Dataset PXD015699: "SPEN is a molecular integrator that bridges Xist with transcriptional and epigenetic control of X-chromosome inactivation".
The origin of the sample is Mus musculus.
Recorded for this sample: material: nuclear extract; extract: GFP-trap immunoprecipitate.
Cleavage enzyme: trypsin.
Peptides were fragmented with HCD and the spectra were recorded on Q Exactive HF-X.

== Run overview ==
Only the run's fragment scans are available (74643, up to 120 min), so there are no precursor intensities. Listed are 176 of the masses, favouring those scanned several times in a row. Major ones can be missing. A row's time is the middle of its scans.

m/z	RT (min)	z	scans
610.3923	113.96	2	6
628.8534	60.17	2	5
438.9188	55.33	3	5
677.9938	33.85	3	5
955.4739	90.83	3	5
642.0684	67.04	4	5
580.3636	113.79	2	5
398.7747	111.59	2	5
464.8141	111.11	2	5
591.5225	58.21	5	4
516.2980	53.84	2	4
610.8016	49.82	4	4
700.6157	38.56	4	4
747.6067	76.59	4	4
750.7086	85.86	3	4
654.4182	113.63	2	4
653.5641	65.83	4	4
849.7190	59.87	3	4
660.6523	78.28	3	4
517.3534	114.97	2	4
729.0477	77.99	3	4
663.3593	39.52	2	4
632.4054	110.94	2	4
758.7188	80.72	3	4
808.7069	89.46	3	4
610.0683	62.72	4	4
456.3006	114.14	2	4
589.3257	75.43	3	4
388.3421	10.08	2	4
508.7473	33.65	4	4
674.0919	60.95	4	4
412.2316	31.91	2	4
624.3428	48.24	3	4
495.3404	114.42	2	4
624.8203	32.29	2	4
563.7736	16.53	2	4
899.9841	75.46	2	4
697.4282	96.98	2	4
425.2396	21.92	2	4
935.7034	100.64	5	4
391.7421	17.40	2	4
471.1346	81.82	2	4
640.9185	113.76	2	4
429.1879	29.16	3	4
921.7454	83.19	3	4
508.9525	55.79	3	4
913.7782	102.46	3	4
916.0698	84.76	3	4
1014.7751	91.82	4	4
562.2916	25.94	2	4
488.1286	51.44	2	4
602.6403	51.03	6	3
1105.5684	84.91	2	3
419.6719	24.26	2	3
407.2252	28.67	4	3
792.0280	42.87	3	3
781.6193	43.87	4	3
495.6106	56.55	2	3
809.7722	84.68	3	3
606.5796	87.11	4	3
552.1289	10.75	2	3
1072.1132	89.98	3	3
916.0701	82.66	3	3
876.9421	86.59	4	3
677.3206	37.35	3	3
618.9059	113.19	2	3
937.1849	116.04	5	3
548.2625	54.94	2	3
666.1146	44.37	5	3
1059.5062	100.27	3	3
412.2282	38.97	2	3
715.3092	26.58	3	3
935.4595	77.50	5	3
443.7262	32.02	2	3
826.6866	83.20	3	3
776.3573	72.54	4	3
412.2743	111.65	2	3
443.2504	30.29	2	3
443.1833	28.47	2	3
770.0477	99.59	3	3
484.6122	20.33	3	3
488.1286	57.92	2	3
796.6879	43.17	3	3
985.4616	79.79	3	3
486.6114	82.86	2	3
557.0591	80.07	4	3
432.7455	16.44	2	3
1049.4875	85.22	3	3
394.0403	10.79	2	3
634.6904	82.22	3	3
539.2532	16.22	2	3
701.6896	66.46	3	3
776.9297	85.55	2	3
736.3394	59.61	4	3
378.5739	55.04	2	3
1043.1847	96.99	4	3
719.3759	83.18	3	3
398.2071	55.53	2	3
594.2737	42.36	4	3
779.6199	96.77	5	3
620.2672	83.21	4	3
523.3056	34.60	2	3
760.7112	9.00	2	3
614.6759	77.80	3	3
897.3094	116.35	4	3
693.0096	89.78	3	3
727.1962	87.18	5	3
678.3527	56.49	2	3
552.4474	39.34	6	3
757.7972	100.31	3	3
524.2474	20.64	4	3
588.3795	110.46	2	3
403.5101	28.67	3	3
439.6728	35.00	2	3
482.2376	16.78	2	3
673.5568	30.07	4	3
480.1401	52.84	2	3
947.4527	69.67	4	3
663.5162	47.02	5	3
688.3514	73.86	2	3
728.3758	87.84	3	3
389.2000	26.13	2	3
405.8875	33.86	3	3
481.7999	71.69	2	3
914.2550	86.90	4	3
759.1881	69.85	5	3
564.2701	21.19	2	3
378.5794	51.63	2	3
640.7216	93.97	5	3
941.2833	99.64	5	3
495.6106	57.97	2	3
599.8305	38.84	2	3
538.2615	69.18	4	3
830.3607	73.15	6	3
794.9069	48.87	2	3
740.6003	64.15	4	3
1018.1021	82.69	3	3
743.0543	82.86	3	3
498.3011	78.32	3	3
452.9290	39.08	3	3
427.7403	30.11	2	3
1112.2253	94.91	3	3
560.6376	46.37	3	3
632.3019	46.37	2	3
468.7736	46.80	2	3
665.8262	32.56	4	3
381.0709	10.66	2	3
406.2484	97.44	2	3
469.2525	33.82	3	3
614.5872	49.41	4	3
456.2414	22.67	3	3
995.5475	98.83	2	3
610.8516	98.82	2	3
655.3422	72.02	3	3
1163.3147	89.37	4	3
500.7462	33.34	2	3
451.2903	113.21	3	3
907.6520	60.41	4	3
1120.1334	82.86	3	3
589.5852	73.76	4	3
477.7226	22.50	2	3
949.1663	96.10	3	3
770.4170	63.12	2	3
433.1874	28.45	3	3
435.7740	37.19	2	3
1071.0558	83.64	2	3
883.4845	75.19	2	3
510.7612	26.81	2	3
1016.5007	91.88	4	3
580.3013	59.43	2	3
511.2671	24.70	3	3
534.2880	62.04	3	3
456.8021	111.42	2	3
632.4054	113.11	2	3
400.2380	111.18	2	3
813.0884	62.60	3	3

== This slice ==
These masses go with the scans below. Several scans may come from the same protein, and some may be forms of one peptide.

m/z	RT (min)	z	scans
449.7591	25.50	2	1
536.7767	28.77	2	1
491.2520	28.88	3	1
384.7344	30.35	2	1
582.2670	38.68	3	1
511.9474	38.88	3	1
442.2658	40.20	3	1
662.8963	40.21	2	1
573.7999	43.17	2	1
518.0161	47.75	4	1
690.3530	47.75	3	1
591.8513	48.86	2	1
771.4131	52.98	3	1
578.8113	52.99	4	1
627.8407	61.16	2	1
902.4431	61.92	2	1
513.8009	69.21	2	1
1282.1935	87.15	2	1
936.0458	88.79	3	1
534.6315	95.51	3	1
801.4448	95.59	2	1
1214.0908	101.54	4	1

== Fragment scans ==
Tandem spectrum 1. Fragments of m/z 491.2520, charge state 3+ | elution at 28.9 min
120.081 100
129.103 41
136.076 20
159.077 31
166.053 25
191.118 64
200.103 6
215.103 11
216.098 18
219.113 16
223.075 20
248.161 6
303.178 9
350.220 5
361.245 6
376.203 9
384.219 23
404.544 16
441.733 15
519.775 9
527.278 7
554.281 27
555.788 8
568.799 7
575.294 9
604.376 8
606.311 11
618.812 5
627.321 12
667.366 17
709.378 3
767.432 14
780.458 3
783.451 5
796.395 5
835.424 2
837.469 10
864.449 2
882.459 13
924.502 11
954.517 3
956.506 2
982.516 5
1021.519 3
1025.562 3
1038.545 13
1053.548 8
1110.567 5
Rank 1: AFSQNSGLINHQR 99%
Fragment matches:
| m/z | ion |
|---|---|
| 120.081 | imm. F |
| 191.118 | a(2)+ |
| 216.098 | SQ internal |
| 219.113 | b(2)+ |
| 303.178 | y(2)+ |
| 519.775 | y(9)++ |
| 554.281 | y(4)+ |
| 575.294 | y(10)-NH3++ |
| 618.812 | y(11)-NH3++ |
| 627.321 | y(11)++ |
| 667.366 | y(5)+ |
| 837.469 | y(7)+ |
| 924.502 | y(8)+ |
| 1021.519 | y(9)-NH3+ |
| 1038.545 | y(9)+ |

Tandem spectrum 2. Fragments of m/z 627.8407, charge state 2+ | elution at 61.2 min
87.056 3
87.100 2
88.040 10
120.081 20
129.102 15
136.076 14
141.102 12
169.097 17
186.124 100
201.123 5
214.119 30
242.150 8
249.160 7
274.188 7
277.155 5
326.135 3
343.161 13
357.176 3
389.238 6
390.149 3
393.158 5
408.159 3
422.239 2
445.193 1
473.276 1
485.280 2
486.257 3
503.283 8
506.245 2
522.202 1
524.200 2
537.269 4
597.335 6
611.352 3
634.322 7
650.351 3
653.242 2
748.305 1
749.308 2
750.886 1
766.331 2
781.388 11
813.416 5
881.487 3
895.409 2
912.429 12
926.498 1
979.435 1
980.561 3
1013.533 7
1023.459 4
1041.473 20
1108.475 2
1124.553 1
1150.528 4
Rank 1: LQSLYIDQFK 99%
Fragment matches:
| m/z | ion |
|---|---|
| 88.040 | imm. D |
| 120.081 | imm. F |
| 129.102 | y(1)-H2O+ |
| 136.076 | imm. Y |
| 242.150 | b(2)+ |
| 277.155 | y(2)-NH3+ |
| 422.239 | y(3)+ |
| 537.269 | y(4)+ |
| 650.351 | y(5)+ |
| 813.416 | y(6)+ |
| 926.498 | y(7)+ |
| 1013.533 | y(8)+ |
| 1124.553 | y(9)-NH3+ |
Further peaks fit a co-eluting peptide: NVEMFMNIEK, charge 2, m/z 627.80; its peaks: b(2)+ 214.119, b(3)+ 343.161, y(3)+ 389.238, y(4)+ 503.283, y(5)+ 634.322, y(6)+ 781.388, y(7)+ 912.429, b(8)+ 979.435, y(8)+ 1041.473, b(9)+ 1108.475

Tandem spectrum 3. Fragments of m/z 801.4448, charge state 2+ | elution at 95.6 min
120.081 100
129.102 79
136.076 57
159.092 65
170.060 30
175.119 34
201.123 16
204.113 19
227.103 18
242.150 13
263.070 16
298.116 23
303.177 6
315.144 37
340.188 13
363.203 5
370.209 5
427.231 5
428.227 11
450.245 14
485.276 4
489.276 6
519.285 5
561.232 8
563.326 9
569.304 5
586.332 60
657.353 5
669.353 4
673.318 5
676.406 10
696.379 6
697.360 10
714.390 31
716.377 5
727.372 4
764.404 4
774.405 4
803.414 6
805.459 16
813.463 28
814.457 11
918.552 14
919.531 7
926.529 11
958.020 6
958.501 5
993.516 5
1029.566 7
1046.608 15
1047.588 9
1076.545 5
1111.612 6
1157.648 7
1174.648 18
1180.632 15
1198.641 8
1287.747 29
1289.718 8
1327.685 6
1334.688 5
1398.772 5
Rank 1: WQLQQLELLFQR 99%
Fragment matches:
| m/z | ion |
|---|---|
| 120.081 | imm. F |
| 159.092 | imm. W |
| 175.119 | y(1)+ |
| 242.150 | QL internal |
| 298.116 | b(2)-NH3+ |
| 303.177 | y(2)+ |
| 315.144 | b(2)+ |
| 370.209 | QLQ internal |
| 428.227 | b(3)+ |
| 450.245 | y(3)+ |
| 563.326 | y(4)+ |
| 676.406 | y(5)+ |
| 805.459 | y(6)+ |
| 918.552 | y(7)+ |
| 1029.566 | y(8)-NH3+ |
| 1046.608 | y(8)+ |
| 1157.648 | y(9)-NH3+ |
| 1174.648 | y(9)+ |
| 1287.747 | y(10)+ |
| 1398.772 | y(11)-NH3+ |

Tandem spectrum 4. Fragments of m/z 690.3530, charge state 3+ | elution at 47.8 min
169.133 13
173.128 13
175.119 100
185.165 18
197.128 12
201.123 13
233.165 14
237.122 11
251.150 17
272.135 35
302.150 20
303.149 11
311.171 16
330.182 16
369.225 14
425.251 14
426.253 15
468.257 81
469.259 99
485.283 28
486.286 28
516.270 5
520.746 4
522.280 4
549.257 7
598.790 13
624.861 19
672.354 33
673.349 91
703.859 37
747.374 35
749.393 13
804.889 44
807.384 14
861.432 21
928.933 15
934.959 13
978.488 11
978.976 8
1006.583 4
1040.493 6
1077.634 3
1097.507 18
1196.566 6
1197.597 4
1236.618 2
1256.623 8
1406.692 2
Rank 1: LSFIDSPIVGHDNKENQR 99%
Fragment matches:
| m/z | ion |
|---|---|
| 173.128 | a(2)+ |
| 175.119 | y(1)+ |
| 201.123 | b(2)+ |
| 330.182 | b(3)-H2O+ |
| 520.746 | y(8)++ |
| 549.257 | y(9)++ |
| 598.790 | y(10)++ |
| 703.859 | y(12)++ |
| 747.374 | y(13)++ |
| 804.889 | y(14)++ |
| 861.432 | y(15)++ |
| 934.959 | y(16)++ |
| 978.488 | y(17)++ |
| 1040.493 | y(8)+ |
| 1097.507 | y(9)+ |
| 1196.566 | y(10)+ |

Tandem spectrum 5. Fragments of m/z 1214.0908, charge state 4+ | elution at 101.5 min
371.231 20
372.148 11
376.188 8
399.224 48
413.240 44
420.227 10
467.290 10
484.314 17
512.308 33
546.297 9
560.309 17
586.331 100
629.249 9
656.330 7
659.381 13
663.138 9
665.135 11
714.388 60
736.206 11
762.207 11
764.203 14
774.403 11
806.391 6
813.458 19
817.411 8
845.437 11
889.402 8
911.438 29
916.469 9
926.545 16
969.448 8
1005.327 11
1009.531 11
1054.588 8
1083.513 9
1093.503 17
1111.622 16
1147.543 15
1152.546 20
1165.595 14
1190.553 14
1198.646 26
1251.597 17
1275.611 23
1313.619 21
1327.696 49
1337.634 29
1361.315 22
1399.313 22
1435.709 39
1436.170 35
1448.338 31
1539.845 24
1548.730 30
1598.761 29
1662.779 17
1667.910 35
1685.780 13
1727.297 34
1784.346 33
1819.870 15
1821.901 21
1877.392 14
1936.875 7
Rank 1: no peptide assigned

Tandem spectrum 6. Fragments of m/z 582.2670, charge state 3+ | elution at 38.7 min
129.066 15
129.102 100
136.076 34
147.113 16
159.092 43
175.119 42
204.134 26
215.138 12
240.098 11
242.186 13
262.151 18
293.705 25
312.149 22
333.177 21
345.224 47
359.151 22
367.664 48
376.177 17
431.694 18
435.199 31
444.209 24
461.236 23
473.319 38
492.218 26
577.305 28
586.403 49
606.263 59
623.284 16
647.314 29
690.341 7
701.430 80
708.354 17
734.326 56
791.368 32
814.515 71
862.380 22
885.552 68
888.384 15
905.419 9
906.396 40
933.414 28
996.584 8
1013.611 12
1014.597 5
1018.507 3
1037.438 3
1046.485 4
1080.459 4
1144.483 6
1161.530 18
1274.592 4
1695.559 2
Rank 1: LKEYSSMDGSWQEGK 99%
Fragment matches:
| m/z | ion |
|---|---|
| 129.102 | y(1)-H2O+ |
| 136.076 | imm. Y |
| 147.113 | y(1)+ |
| 159.092 | imm. W |
| 204.134 | y(2)+ |
| 242.186 | b(2)+ |
| 333.177 | y(3)+ |
| 444.209 | y(4)-NH3+ |
| 461.236 | y(4)+ |
| 647.314 | y(5)+ |
| 690.341 | b(6)-H2O+ |
| 708.354 | b(6)+ |
| 791.368 | y(7)+ |
| 888.384 | y(8)-H2O+ |
| 906.396 | y(8)+ |
| 1037.438 | y(9)+ |
| 1080.459 | b(10)-H2O+ |
Further peaks fit a co-eluting peptide: RYDGNQQALDLKGLR, charge 3, m/z 582.98; its peaks: y(1)+ 175.119, y(3)+ 345.224, b(3)+ 435.199, y(4)+ 473.319, b(4)+ 492.218, y(5)+ 586.403, b(5)+ 606.263, y(6)+ 701.430, b(6)+ 734.326, y(7)+ 814.515, b(7)+ 862.380, y(8)+ 885.552, b(8)+ 933.414, y(9)+ 1013.611, b(10)+ 1161.530

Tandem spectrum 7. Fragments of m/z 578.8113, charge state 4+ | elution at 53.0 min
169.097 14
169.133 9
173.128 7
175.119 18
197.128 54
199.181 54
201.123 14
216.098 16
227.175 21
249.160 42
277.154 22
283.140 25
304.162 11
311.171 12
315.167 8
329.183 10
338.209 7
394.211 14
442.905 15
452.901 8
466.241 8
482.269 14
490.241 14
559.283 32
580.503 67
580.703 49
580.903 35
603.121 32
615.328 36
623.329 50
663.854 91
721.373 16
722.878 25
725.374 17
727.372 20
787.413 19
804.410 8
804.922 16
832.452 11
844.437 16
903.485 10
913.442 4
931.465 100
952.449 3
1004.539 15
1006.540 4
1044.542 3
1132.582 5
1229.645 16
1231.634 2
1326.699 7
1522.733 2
Rank 1: YIISQVPANPPQTAASLKEER 99%
Fragment matches:
| m/z | ion |
|---|---|
| 175.119 | y(1)+ |
| 249.160 | a(2)+ |
| 277.154 | b(2)+ |
| 283.140 | PAN internal |
| 304.162 | y(2)+ |
| 315.167 | SQV internal |
| 329.183 | y(5)-NH3++ |
| 442.905 | y(12)+++ |
| 615.328 | y(11)++ |
| 663.854 | y(12)++ |
| 804.922 | y(15)++ |
| 832.452 | y(7)+ |
| 903.485 | y(8)+ |
| 1004.539 | y(9)+ |
| 1229.645 | y(11)+ |
| 1326.699 | y(12)+ |
Further peaks fit a co-eluting peptide: LISGPLSPMSR, charge 2, m/z 579.32; its peaks: b(2)+ 227.175, y(4)+ 490.241, y(7)+ 787.413, y(8)+ 844.437, y(9)+ 931.465

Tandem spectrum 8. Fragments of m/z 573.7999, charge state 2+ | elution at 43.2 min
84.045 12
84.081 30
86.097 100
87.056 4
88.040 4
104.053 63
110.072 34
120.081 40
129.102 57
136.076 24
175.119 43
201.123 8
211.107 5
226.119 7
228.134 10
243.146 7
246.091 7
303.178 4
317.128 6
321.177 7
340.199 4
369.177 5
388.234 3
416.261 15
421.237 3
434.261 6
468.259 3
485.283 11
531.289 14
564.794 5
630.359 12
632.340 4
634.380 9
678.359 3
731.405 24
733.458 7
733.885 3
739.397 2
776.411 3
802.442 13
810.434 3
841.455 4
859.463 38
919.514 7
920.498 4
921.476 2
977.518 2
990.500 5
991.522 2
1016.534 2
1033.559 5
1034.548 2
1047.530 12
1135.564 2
Rank 1: VGMGATVDIQR 99%
Fragment matches:
| m/z | ion |
|---|---|
| 84.045 | imm. Q-NH3 |
| 86.097 | imm. L/I |
| 88.040 | imm. D |
| 104.053 | imm. M |
| 129.102 | a(2)+ |
| 175.119 | y(1)+ |
| 201.123 | TV internal |
| 246.091 | GMG internal |
| 303.178 | y(2)+ |
| 317.128 | GMGA internal |
| 416.261 | y(3)+ |
| 531.289 | y(4)+ |
| 564.794 | parent-H2O++ |
| 630.359 | y(5)+ |
| 731.405 | y(6)+ |
| 802.442 | y(7)+ |
| 841.455 | y(8)-H2O+ |
| 859.463 | y(8)+ |
| 990.500 | y(9)+ |
| 1047.530 | y(10)+ |
Further peaks fit a co-eluting peptide: INGEVSIISSK, charge 2, m/z 573.82; its peaks: b(2)+ 228.134, y(3)+ 321.177, y(4)+ 434.261, y(6)+ 634.380, y(9)+ 919.514, y(10)+ 1033.559

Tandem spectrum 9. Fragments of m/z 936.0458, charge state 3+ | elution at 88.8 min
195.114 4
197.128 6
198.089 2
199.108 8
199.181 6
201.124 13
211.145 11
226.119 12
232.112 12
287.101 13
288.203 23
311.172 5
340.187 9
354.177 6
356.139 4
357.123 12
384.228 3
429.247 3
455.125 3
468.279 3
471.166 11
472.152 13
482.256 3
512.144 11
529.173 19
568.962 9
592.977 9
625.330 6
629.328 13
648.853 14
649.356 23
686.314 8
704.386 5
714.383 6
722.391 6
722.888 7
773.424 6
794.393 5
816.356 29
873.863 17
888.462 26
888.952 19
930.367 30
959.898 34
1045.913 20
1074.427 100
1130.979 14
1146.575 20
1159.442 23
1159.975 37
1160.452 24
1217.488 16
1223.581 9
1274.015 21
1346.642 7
Rank 1: QMNDGLGGDGDDMEMFMEEMREIR 90%
Fragment matches:
| m/z | ion |
|---|---|
| 232.112 | a(2)+ |
| 287.101 | NDG internal |
| 288.203 | y(2)+ |
| 356.139 | b(3)-H2O+ |
| 357.123 | b(3)-NH3+ |
| 471.166 | b(4)-H2O+ |
| 472.152 | b(4)-NH3+ |
| 529.173 | b(5)-NH3+ |
| 686.314 | y(10)++ |
| 704.386 | y(5)+ |
| 816.356 | y(12)++ |
| 873.863 | y(13)++ |
| 930.367 | parent-NH3+++ |
| 959.898 | y(15)++ |
| 1045.913 | y(17)++ |
| 1074.427 | y(18)++ |
| 1130.979 | y(19)++ |
| 1274.015 | y(22)++ |

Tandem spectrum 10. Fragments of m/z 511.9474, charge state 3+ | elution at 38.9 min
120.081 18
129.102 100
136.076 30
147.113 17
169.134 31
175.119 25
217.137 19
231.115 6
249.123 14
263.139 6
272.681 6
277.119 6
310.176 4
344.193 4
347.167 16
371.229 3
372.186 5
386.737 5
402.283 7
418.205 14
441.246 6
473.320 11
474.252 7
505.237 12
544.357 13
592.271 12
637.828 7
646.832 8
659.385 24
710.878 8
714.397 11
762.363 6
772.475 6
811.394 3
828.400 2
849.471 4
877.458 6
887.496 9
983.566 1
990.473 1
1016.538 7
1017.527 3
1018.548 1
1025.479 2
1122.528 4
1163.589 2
Rank 1: IKEFEDIDAAKVR 99%
Fragment matches:
| m/z | ion |
|---|---|
| 120.081 | imm. F |
| 175.119 | y(1)+ |
| 272.681 | y(5)++ |
| 371.229 | b(3)+ |
| 386.737 | y(7)++ |
| 402.283 | y(3)+ |
| 473.320 | y(4)+ |
| 474.252 | y(12)+++ |
| 544.357 | y(5)+ |
| 637.828 | y(11)-H2O++ |
| 646.832 | y(11)++ |
| 659.385 | y(6)+ |
| 710.878 | y(12)++ |
| 762.363 | b(6)+ |
| 772.475 | y(7)+ |
| 887.496 | y(8)+ |
| 990.473 | b(8)+ |
| 1016.538 | y(9)+ |

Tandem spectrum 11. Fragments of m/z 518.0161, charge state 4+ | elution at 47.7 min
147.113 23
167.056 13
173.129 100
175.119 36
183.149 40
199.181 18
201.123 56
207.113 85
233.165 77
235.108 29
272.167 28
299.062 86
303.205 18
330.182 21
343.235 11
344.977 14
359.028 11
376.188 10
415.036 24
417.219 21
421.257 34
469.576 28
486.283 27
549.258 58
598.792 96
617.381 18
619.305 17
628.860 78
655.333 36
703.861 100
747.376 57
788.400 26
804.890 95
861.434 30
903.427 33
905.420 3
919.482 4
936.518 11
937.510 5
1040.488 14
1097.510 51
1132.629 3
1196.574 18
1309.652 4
The same neutral mass as scan 4, in a different charge state and at about the same time. Shared peaks include scan 4's y(9)+, y(9)++, y(10)+, y(10)++, y(12)++, y(13)++, y(14)++ and y(15)++.
Rank 1: LSFIDSPIVGHDNKENQR 99%
Fragment matches:
| m/z | ion |
|---|---|
| 173.129 | a(2)+ |
| 175.119 | y(1)+ |
| 201.123 | b(2)+ |
| 207.113 | SF-CO internal |
| 235.108 | SF internal |
| 330.182 | b(3)-H2O+ |
| 376.188 | FID internal |
| 417.219 | y(3)+ |
| 469.576 | y(12)+++ |
| 549.258 | y(9)++ |
| 598.792 | y(10)++ |
| 655.333 | y(11)++ |
| 703.861 | y(12)++ |
| 747.376 | y(13)++ |
| 788.400 | y(6)+ |
| 804.890 | y(14)++ |
| 861.434 | y(15)++ |
| 903.427 | y(7)+ |
| 1040.488 | y(8)+ |
| 1097.510 | y(9)+ |
| 1196.574 | y(10)+ |
| 1309.652 | y(11)+ |
Further peaks fit a co-eluting peptide: HLGLPVFNTVKEAK, charge 3, m/z 518.30; its peaks: y(1)+ 147.113, b(4)+ 421.257, b(6)+ 617.381, y(8)+ 936.518, y(10)+ 1132.629

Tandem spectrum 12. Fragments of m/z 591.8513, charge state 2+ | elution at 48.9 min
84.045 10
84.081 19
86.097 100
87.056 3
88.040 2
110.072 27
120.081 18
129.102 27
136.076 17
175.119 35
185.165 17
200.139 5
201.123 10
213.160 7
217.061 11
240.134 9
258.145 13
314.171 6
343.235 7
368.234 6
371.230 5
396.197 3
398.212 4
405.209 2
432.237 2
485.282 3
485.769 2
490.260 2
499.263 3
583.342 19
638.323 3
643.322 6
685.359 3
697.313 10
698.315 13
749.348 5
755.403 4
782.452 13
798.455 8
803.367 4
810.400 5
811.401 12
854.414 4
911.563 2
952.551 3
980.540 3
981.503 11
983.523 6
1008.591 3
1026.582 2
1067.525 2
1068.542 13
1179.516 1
Rank 1: RDLNSVLPLR 99%
Fragment matches:
| m/z | ion |
|---|---|
| 86.097 | imm. L/I |
| 87.056 | imm. N |
| 88.040 | imm. D |
| 175.119 | y(1)+ |
| 368.234 | y(3)-NH3+ |
| 499.263 | b(4)+ |
| 583.342 | parent-NH3++ |
| 685.359 | b(6)+ |
| 798.455 | b(7)+ |
| 911.563 | y(8)+ |
| 1008.591 | b(9)+ |
| 1026.582 | y(9)+ |

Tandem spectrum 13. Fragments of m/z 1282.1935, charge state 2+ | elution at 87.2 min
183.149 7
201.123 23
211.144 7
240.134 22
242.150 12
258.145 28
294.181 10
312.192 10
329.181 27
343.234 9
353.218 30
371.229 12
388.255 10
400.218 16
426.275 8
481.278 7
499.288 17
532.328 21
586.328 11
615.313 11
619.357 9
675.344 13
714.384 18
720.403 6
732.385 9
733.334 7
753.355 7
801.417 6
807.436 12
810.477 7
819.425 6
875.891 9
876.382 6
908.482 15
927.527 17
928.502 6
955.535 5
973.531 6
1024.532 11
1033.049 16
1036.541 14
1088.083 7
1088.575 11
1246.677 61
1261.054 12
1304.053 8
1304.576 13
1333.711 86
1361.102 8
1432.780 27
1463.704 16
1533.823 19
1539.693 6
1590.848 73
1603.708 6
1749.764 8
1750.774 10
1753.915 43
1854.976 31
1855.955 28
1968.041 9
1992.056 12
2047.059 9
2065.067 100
Rank 1: AVSLQPLTYGTVSPIQTSTSPLFR 99%
Fragment matches:
| m/z | ion |
|---|---|
| 183.149 | PL-CO internal |
| 201.123 | SL internal |
| 211.144 | PL internal |
| 240.134 | b(3)-H2O+ |
| 242.150 | LQ internal |
| 258.145 | b(3)+ |
| 294.181 | PLT-H2O internal |
| 312.192 | PLT internal |
| 329.181 | SLQ internal |
| 343.234 | a(4)+ |
| 353.218 | b(4)-H2O+ |
| 371.229 | b(4)+ |
| 481.278 | b(5)-H2O+ |
| 499.288 | b(5)+ |
| 532.328 | y(4)+ |
| 619.357 | y(5)+ |
| 720.403 | y(6)+ |
| 807.436 | y(7)+ |
| 810.477 | b(8)+ |
| 908.482 | y(8)+ |
| 973.531 | b(9)+ |
| 1024.532 | y(19)-NH3++ |
| 1033.049 | y(19)++ |
| 1036.541 | y(9)+ |
| 1088.083 | y(20)-H2O++ |
| 1088.575 | y(20)-NH3++ |
| 1246.677 | y(11)+ |
| 1333.711 | y(12)+ |
| 1432.780 | y(13)+ |
| 1533.823 | y(14)+ |
| 1590.848 | y(15)+ |
| 1753.915 | y(16)+ |
| 1968.041 | y(18)+ |

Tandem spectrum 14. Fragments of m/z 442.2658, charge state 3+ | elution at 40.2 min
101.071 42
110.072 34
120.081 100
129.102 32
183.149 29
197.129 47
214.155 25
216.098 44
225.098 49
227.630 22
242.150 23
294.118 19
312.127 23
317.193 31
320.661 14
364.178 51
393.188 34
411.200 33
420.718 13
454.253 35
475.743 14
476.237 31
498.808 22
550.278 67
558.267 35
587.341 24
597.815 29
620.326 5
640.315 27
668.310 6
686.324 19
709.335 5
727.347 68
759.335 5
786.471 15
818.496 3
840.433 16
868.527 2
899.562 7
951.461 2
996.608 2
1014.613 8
Rank 1: SQLPIAKPLETK 90%
Fragment matches:
| m/z | ion |
|---|---|
| 101.071 | imm. Q |
| 129.102 | y(1)-H2O+ |
| 216.098 | b(2)+ |
| 498.808 | y(9)++ |
| 587.341 | y(5)+ |
| 786.471 | y(7)+ |
| 899.562 | y(8)+ |
| 996.608 | y(9)+ |
Further peaks fit a co-eluting peptide: SHSVFQLQISGEHAAR, charge 4, m/z 442.48; its peaks: b(2)+ 225.098, y(3)+ 317.193, b(4)+ 411.200, y(4)+ 454.253, b(5)+ 558.267, y(6)+ 640.315, b(6)+ 686.324, y(7)+ 727.347, y(8)+ 840.433

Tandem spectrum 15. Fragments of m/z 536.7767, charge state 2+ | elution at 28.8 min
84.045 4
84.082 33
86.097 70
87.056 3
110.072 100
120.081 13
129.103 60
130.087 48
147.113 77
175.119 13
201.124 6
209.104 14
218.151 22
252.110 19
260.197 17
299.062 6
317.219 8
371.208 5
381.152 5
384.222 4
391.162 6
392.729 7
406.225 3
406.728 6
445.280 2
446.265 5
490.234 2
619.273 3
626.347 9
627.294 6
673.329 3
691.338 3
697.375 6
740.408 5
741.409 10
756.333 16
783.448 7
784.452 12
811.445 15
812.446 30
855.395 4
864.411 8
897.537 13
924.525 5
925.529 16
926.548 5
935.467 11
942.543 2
Rank 1: HNEFVEVAK 99%
Fragment matches:
| m/z | ion |
|---|---|
| 84.045 | imm. E-H2O |
| 84.082 | imm. K-NH3 |
| 87.056 | imm. N |
| 110.072 | imm. H |
| 120.081 | imm. F |
| 129.103 | y(1)-H2O+ |
| 130.087 | y(1)-NH3+ |
| 147.113 | y(1)+ |
| 201.124 | y(2)-NH3+ |
| 218.151 | y(2)+ |
| 252.110 | b(2)+ |
| 317.219 | y(3)+ |
| 381.152 | b(3)+ |
| 391.162 | NEF internal |
| 446.265 | y(4)+ |
| 490.234 | NEFV internal |
| 627.294 | b(5)+ |
| 756.333 | b(6)+ |
| 855.395 | b(7)+ |

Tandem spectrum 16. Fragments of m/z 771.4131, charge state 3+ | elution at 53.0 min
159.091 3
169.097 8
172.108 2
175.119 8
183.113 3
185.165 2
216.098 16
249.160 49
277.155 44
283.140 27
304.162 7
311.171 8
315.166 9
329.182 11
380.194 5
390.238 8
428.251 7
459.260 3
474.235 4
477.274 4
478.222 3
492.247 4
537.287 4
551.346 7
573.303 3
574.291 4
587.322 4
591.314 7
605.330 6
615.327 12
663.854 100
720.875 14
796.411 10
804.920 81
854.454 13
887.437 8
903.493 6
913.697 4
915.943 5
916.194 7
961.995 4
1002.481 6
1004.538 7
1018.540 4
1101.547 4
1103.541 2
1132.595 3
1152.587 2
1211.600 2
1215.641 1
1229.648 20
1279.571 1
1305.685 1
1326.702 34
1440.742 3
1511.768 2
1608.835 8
Same neutral mass as scan 7, in a different charge state and at about the same time. Recurring here: scan 7's y(2)+, y(8)+, y(9)+, y(11)+, y(11)++, y(12)+, y(12)++ and y(15)++.
Rank 1: YIISQVPANPPQTAASLKEER 99%
Fragment matches:
| m/z | ion |
|---|---|
| 169.097 | PA internal |
| 175.119 | y(1)+ |
| 216.098 | SQ internal |
| 249.160 | a(2)+ |
| 277.155 | b(2)+ |
| 283.140 | PAN internal |
| 304.162 | y(2)+ |
| 315.166 | SQV internal |
| 329.182 | y(5)-NH3++ |
| 380.194 | PANP internal |
| 390.238 | b(3)+ |
| 428.251 | ISQV internal |
| 459.260 | b(4)-H2O+ |
| 477.274 | b(4)+ |
| 587.322 | b(5)-H2O+ |
| 605.330 | b(5)+ |
| 615.327 | y(11)++ |
| 663.854 | y(12)++ |
| 720.875 | y(13)++ |
| 796.411 | y(15)-NH3++ |
| 804.920 | y(15)++ |
| 854.454 | y(16)++ |
| 903.493 | y(8)+ |
| 961.995 | y(18)++ |
| 1004.538 | y(9)+ |
| 1018.540 | y(19)++ |
| 1132.595 | y(10)+ |
| 1229.648 | y(11)+ |
| 1326.702 | y(12)+ |
| 1440.742 | y(13)+ |
| 1511.768 | y(14)+ |
| 1608.835 | y(15)+ |

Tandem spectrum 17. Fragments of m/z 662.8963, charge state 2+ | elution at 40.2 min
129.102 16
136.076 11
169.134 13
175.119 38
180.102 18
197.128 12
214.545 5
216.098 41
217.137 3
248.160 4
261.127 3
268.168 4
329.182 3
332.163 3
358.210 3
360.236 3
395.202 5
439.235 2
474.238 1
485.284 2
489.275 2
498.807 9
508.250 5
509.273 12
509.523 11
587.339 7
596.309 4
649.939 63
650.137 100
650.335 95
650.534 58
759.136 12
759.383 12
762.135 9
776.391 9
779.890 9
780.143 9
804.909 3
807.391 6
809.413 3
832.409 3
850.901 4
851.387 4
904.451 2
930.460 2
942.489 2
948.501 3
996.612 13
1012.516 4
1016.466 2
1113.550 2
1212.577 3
Same neutral mass as scan 14, at another charge and at about the same time. Shared peaks include scan 14's b(2)+, y(5)+, y(9)+ and y(9)++.
Rank 1: SQLPIAKPLETK 90%
Fragment matches:
| m/z | ion |
|---|---|
| 129.102 | y(1)-H2O+ |
| 216.098 | b(2)+ |
| 248.160 | y(2)+ |
| 329.182 | b(3)+ |
| 498.807 | y(9)++ |
| 587.339 | y(5)+ |
| 996.612 | y(9)+ |

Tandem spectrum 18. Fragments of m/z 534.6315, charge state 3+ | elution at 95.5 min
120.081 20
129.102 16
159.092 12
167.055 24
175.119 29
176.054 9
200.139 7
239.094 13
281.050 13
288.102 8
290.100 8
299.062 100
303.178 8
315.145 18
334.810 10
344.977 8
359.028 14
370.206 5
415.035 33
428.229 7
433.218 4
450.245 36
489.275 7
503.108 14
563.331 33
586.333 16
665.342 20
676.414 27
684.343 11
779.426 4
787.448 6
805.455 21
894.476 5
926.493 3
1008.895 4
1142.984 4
The same neutral mass as scan 3, at another charge and at about the same time. Shared peaks include scan 3's b(2)+, b(3)+, y(1)+, y(2)+, y(3)+, y(4)+, y(5)+ and y(6)+.
Rank 1: WQLQQLELLFQR 99%
Fragment matches:
| m/z | ion |
|---|---|
| 120.081 | imm. F |
| 159.092 | imm. W |
| 175.119 | y(1)+ |
| 303.178 | y(2)+ |
| 315.145 | b(2)+ |
| 370.206 | QLQ internal |
| 428.229 | b(3)+ |
| 433.218 | y(3)-NH3+ |
| 450.245 | y(3)+ |
| 563.331 | y(4)+ |
| 676.414 | y(5)+ |
| 684.343 | b(5)+ |
| 779.426 | b(6)-H2O+ |
| 787.448 | y(6)-H2O+ |
| 805.455 | y(6)+ |

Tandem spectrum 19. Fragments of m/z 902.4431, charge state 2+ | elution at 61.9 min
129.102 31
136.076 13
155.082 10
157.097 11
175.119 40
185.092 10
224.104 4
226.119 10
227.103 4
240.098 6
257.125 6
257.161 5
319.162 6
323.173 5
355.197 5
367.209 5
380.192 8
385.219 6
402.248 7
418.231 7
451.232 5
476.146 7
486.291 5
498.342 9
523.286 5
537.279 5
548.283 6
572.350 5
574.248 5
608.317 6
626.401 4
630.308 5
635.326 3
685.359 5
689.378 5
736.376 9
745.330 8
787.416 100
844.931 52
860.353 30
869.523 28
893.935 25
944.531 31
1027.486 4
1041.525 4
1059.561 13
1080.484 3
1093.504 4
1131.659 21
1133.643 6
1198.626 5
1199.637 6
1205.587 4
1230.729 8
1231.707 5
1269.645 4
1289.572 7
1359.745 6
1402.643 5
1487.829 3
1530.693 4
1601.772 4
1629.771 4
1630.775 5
Rank 1: DDMNIRDQPFGIQVR 99%
Fragment matches:
| m/z | ion |
|---|---|
| 175.119 | y(1)+ |
| 226.119 | QP internal |
| 257.161 | y(2)-NH3+ |
| 385.219 | y(3)-NH3+ |
| 402.248 | y(3)+ |
| 476.146 | b(4)+ |
| 572.350 | y(5)+ |
| 745.330 | b(6)+ |
| 787.416 | y(13)++ |
| 844.931 | y(14)++ |
| 860.353 | b(7)+ |
| 893.935 | parent-NH3++ |
| 944.531 | y(8)+ |
| 1059.561 | y(9)+ |
| 1198.626 | y(10)-NH3+ |
| 1199.637 | y(10)-NH3+ M+1 |
| 1289.572 | b(11)+ |
| 1402.643 | b(12)+ |
| 1530.693 | b(13)+ |
| 1601.772 | a(14)+ |
| 1629.771 | b(14)+ |
| 1630.775 | b(14)+ M+1 |
Further peaks fit a co-eluting peptide: STQQEVYVGSVQPILR, charge 2, m/z 902.48; its peaks: y(4)+ 498.342, b(5)+ 574.248, y(5)+ 626.401, y(8)+ 869.523, y(10)+ 1131.659, y(11)+ 1230.729, y(13)+ 1487.829

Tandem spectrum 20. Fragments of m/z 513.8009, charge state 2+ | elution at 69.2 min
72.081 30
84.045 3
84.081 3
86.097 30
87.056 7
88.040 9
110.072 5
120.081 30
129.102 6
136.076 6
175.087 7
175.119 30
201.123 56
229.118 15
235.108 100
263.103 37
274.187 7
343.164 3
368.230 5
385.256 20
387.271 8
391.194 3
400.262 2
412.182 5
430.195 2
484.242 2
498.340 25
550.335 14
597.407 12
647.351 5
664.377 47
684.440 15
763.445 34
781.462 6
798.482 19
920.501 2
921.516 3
Rank 1: DLNSVLPLR 99%
Fragment matches:
| m/z | ion |
|---|---|
| 72.081 | imm. V |
| 86.097 | imm. L/I |
| 87.056 | imm. N |
| 88.040 | a(1)+ |
| 175.119 | y(1)+ |
| 201.123 | a(2)+ |
| 229.118 | b(2)+ |
| 343.164 | b(3)+ |
| 368.230 | y(3)-NH3+ |
| 385.256 | y(3)+ |
| 412.182 | b(4)-H2O+ |
| 430.195 | b(4)+ |
| 498.340 | y(4)+ |
| 597.407 | y(5)+ |
| 684.440 | y(6)+ |
| 781.462 | y(7)-NH3+ |
| 798.482 | y(7)+ |
Further peaks fit a co-eluting peptide: DFVNYLVR, charge 2, m/z 513.27; its peaks: b(2)+ 263.103, y(2)+ 274.187, y(3)+ 387.271, y(4)+ 550.335, y(5)+ 664.377, y(6)+ 763.445

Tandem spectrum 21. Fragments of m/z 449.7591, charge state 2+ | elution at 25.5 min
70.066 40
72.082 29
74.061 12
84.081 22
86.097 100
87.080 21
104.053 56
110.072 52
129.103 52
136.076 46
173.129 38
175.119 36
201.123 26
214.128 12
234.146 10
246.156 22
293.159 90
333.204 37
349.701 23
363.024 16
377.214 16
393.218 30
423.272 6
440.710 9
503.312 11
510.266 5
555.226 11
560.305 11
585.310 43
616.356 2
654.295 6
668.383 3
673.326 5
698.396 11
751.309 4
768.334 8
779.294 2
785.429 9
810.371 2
Rank 1: LSLHATTR 98%
Fragment matches:
| m/z | ion |
|---|---|
| 74.061 | imm. T |
| 86.097 | imm. L/I |
| 110.072 | imm. H |
| 173.129 | a(2)+ |
| 175.119 | y(1)+ |
| 201.123 | b(2)+ |
| 293.159 | y(5)++ |
| 349.701 | y(6)++ |
| 377.214 | y(3)+ |
| 393.218 | y(7)++ |
| 585.310 | y(5)+ |
| 698.396 | y(6)+ |
| 785.429 | y(7)+ |

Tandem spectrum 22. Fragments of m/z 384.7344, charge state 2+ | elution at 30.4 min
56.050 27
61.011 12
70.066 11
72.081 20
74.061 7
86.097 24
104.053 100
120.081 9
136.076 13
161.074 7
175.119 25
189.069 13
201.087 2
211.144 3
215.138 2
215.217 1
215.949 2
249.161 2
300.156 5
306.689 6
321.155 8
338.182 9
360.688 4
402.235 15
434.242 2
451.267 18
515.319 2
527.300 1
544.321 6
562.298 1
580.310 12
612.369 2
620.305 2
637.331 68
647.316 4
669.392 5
Rank 1: VGPLPGTK 99%
Fragment matches:
| m/z | ion |
|---|---|
| 70.066 | imm. P |
| 72.081 | imm. V |
| 74.061 | imm. T |
| 86.097 | imm. L/I |
| 249.161 | y(5)-H2O++ |
| 306.689 | y(6)++ |
| 402.235 | y(4)+ |
| 515.319 | y(5)+ |
| 612.369 | y(6)+ |
| 669.392 | y(7)+ |

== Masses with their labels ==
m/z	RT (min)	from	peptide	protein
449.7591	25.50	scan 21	LSLHATTR	Fbxo5
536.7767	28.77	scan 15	HNEFVEVAK	Fbxo5
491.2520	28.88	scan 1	AFSQNSGLINHQR	Znf24
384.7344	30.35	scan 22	VGPLPGTK	Fbxo5
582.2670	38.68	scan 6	LKEYSSMDGSWQEGK	Sgpl1
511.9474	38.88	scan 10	IKEFEDIDAAKVR	Taf3
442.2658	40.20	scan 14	SQLPIAKPLETK	Taf3
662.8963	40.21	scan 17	SQLPIAKPLETK	Taf3
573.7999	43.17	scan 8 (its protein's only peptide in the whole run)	VGMGATVDIQR	Ubac2 (rests on one peptide)
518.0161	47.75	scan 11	LSFIDSPIVGHDNKENQR	Fbxo5
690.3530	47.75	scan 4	LSFIDSPIVGHDNKENQR	Fbxo5
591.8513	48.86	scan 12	RDLNSVLPLR	Tent2
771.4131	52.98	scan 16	YIISQVPANPPQTAASLKEER	Ska3
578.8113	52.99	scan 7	YIISQVPANPPQTAASLKEER	Ska3
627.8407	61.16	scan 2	LQSLYIDQFK	Kansl2
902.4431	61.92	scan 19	DDMNIRDQPFGIQVR	Cir1
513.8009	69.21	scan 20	DLNSVLPLR	Tent2
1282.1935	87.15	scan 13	AVSLQPLTYGTVSPIQTSTSPLFR	Tent2
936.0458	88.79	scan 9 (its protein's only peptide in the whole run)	QMNDGLGGDGDDMEMFMEEMREIR	Bex3 (rests on one peptide)
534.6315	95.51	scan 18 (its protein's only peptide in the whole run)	WQLQQLELLFQR	Rhox1 (rests on one peptide)
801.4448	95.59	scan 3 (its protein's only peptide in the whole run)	WQLQQLELLFQR	Rhox1 (rests on one peptide)
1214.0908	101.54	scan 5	unknown	-

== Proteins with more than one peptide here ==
- Scans 4, 11, 15, 21 and 22: 4 peptides of F-box only protein 5 (Fbxo5, Q7TSG3). These scans cover residues 84-101, 283-290, 333-341 and 405-412 of its 421 residues.
- Scans 10, 14 and 17: 2 peptides of Transcription initiation factor TFIID subunit 3 (Taf3, Q5HZG4). These scans cover residues 255-266 and 593-605 of its 932 residues.
- Scans 12, 13 and 20: 3 peptides of Poly(A) RNA polymerase GLD2 (Tent2, Q91YI6). These scans cover residues 50-73 and 469-478 of its 484 residues.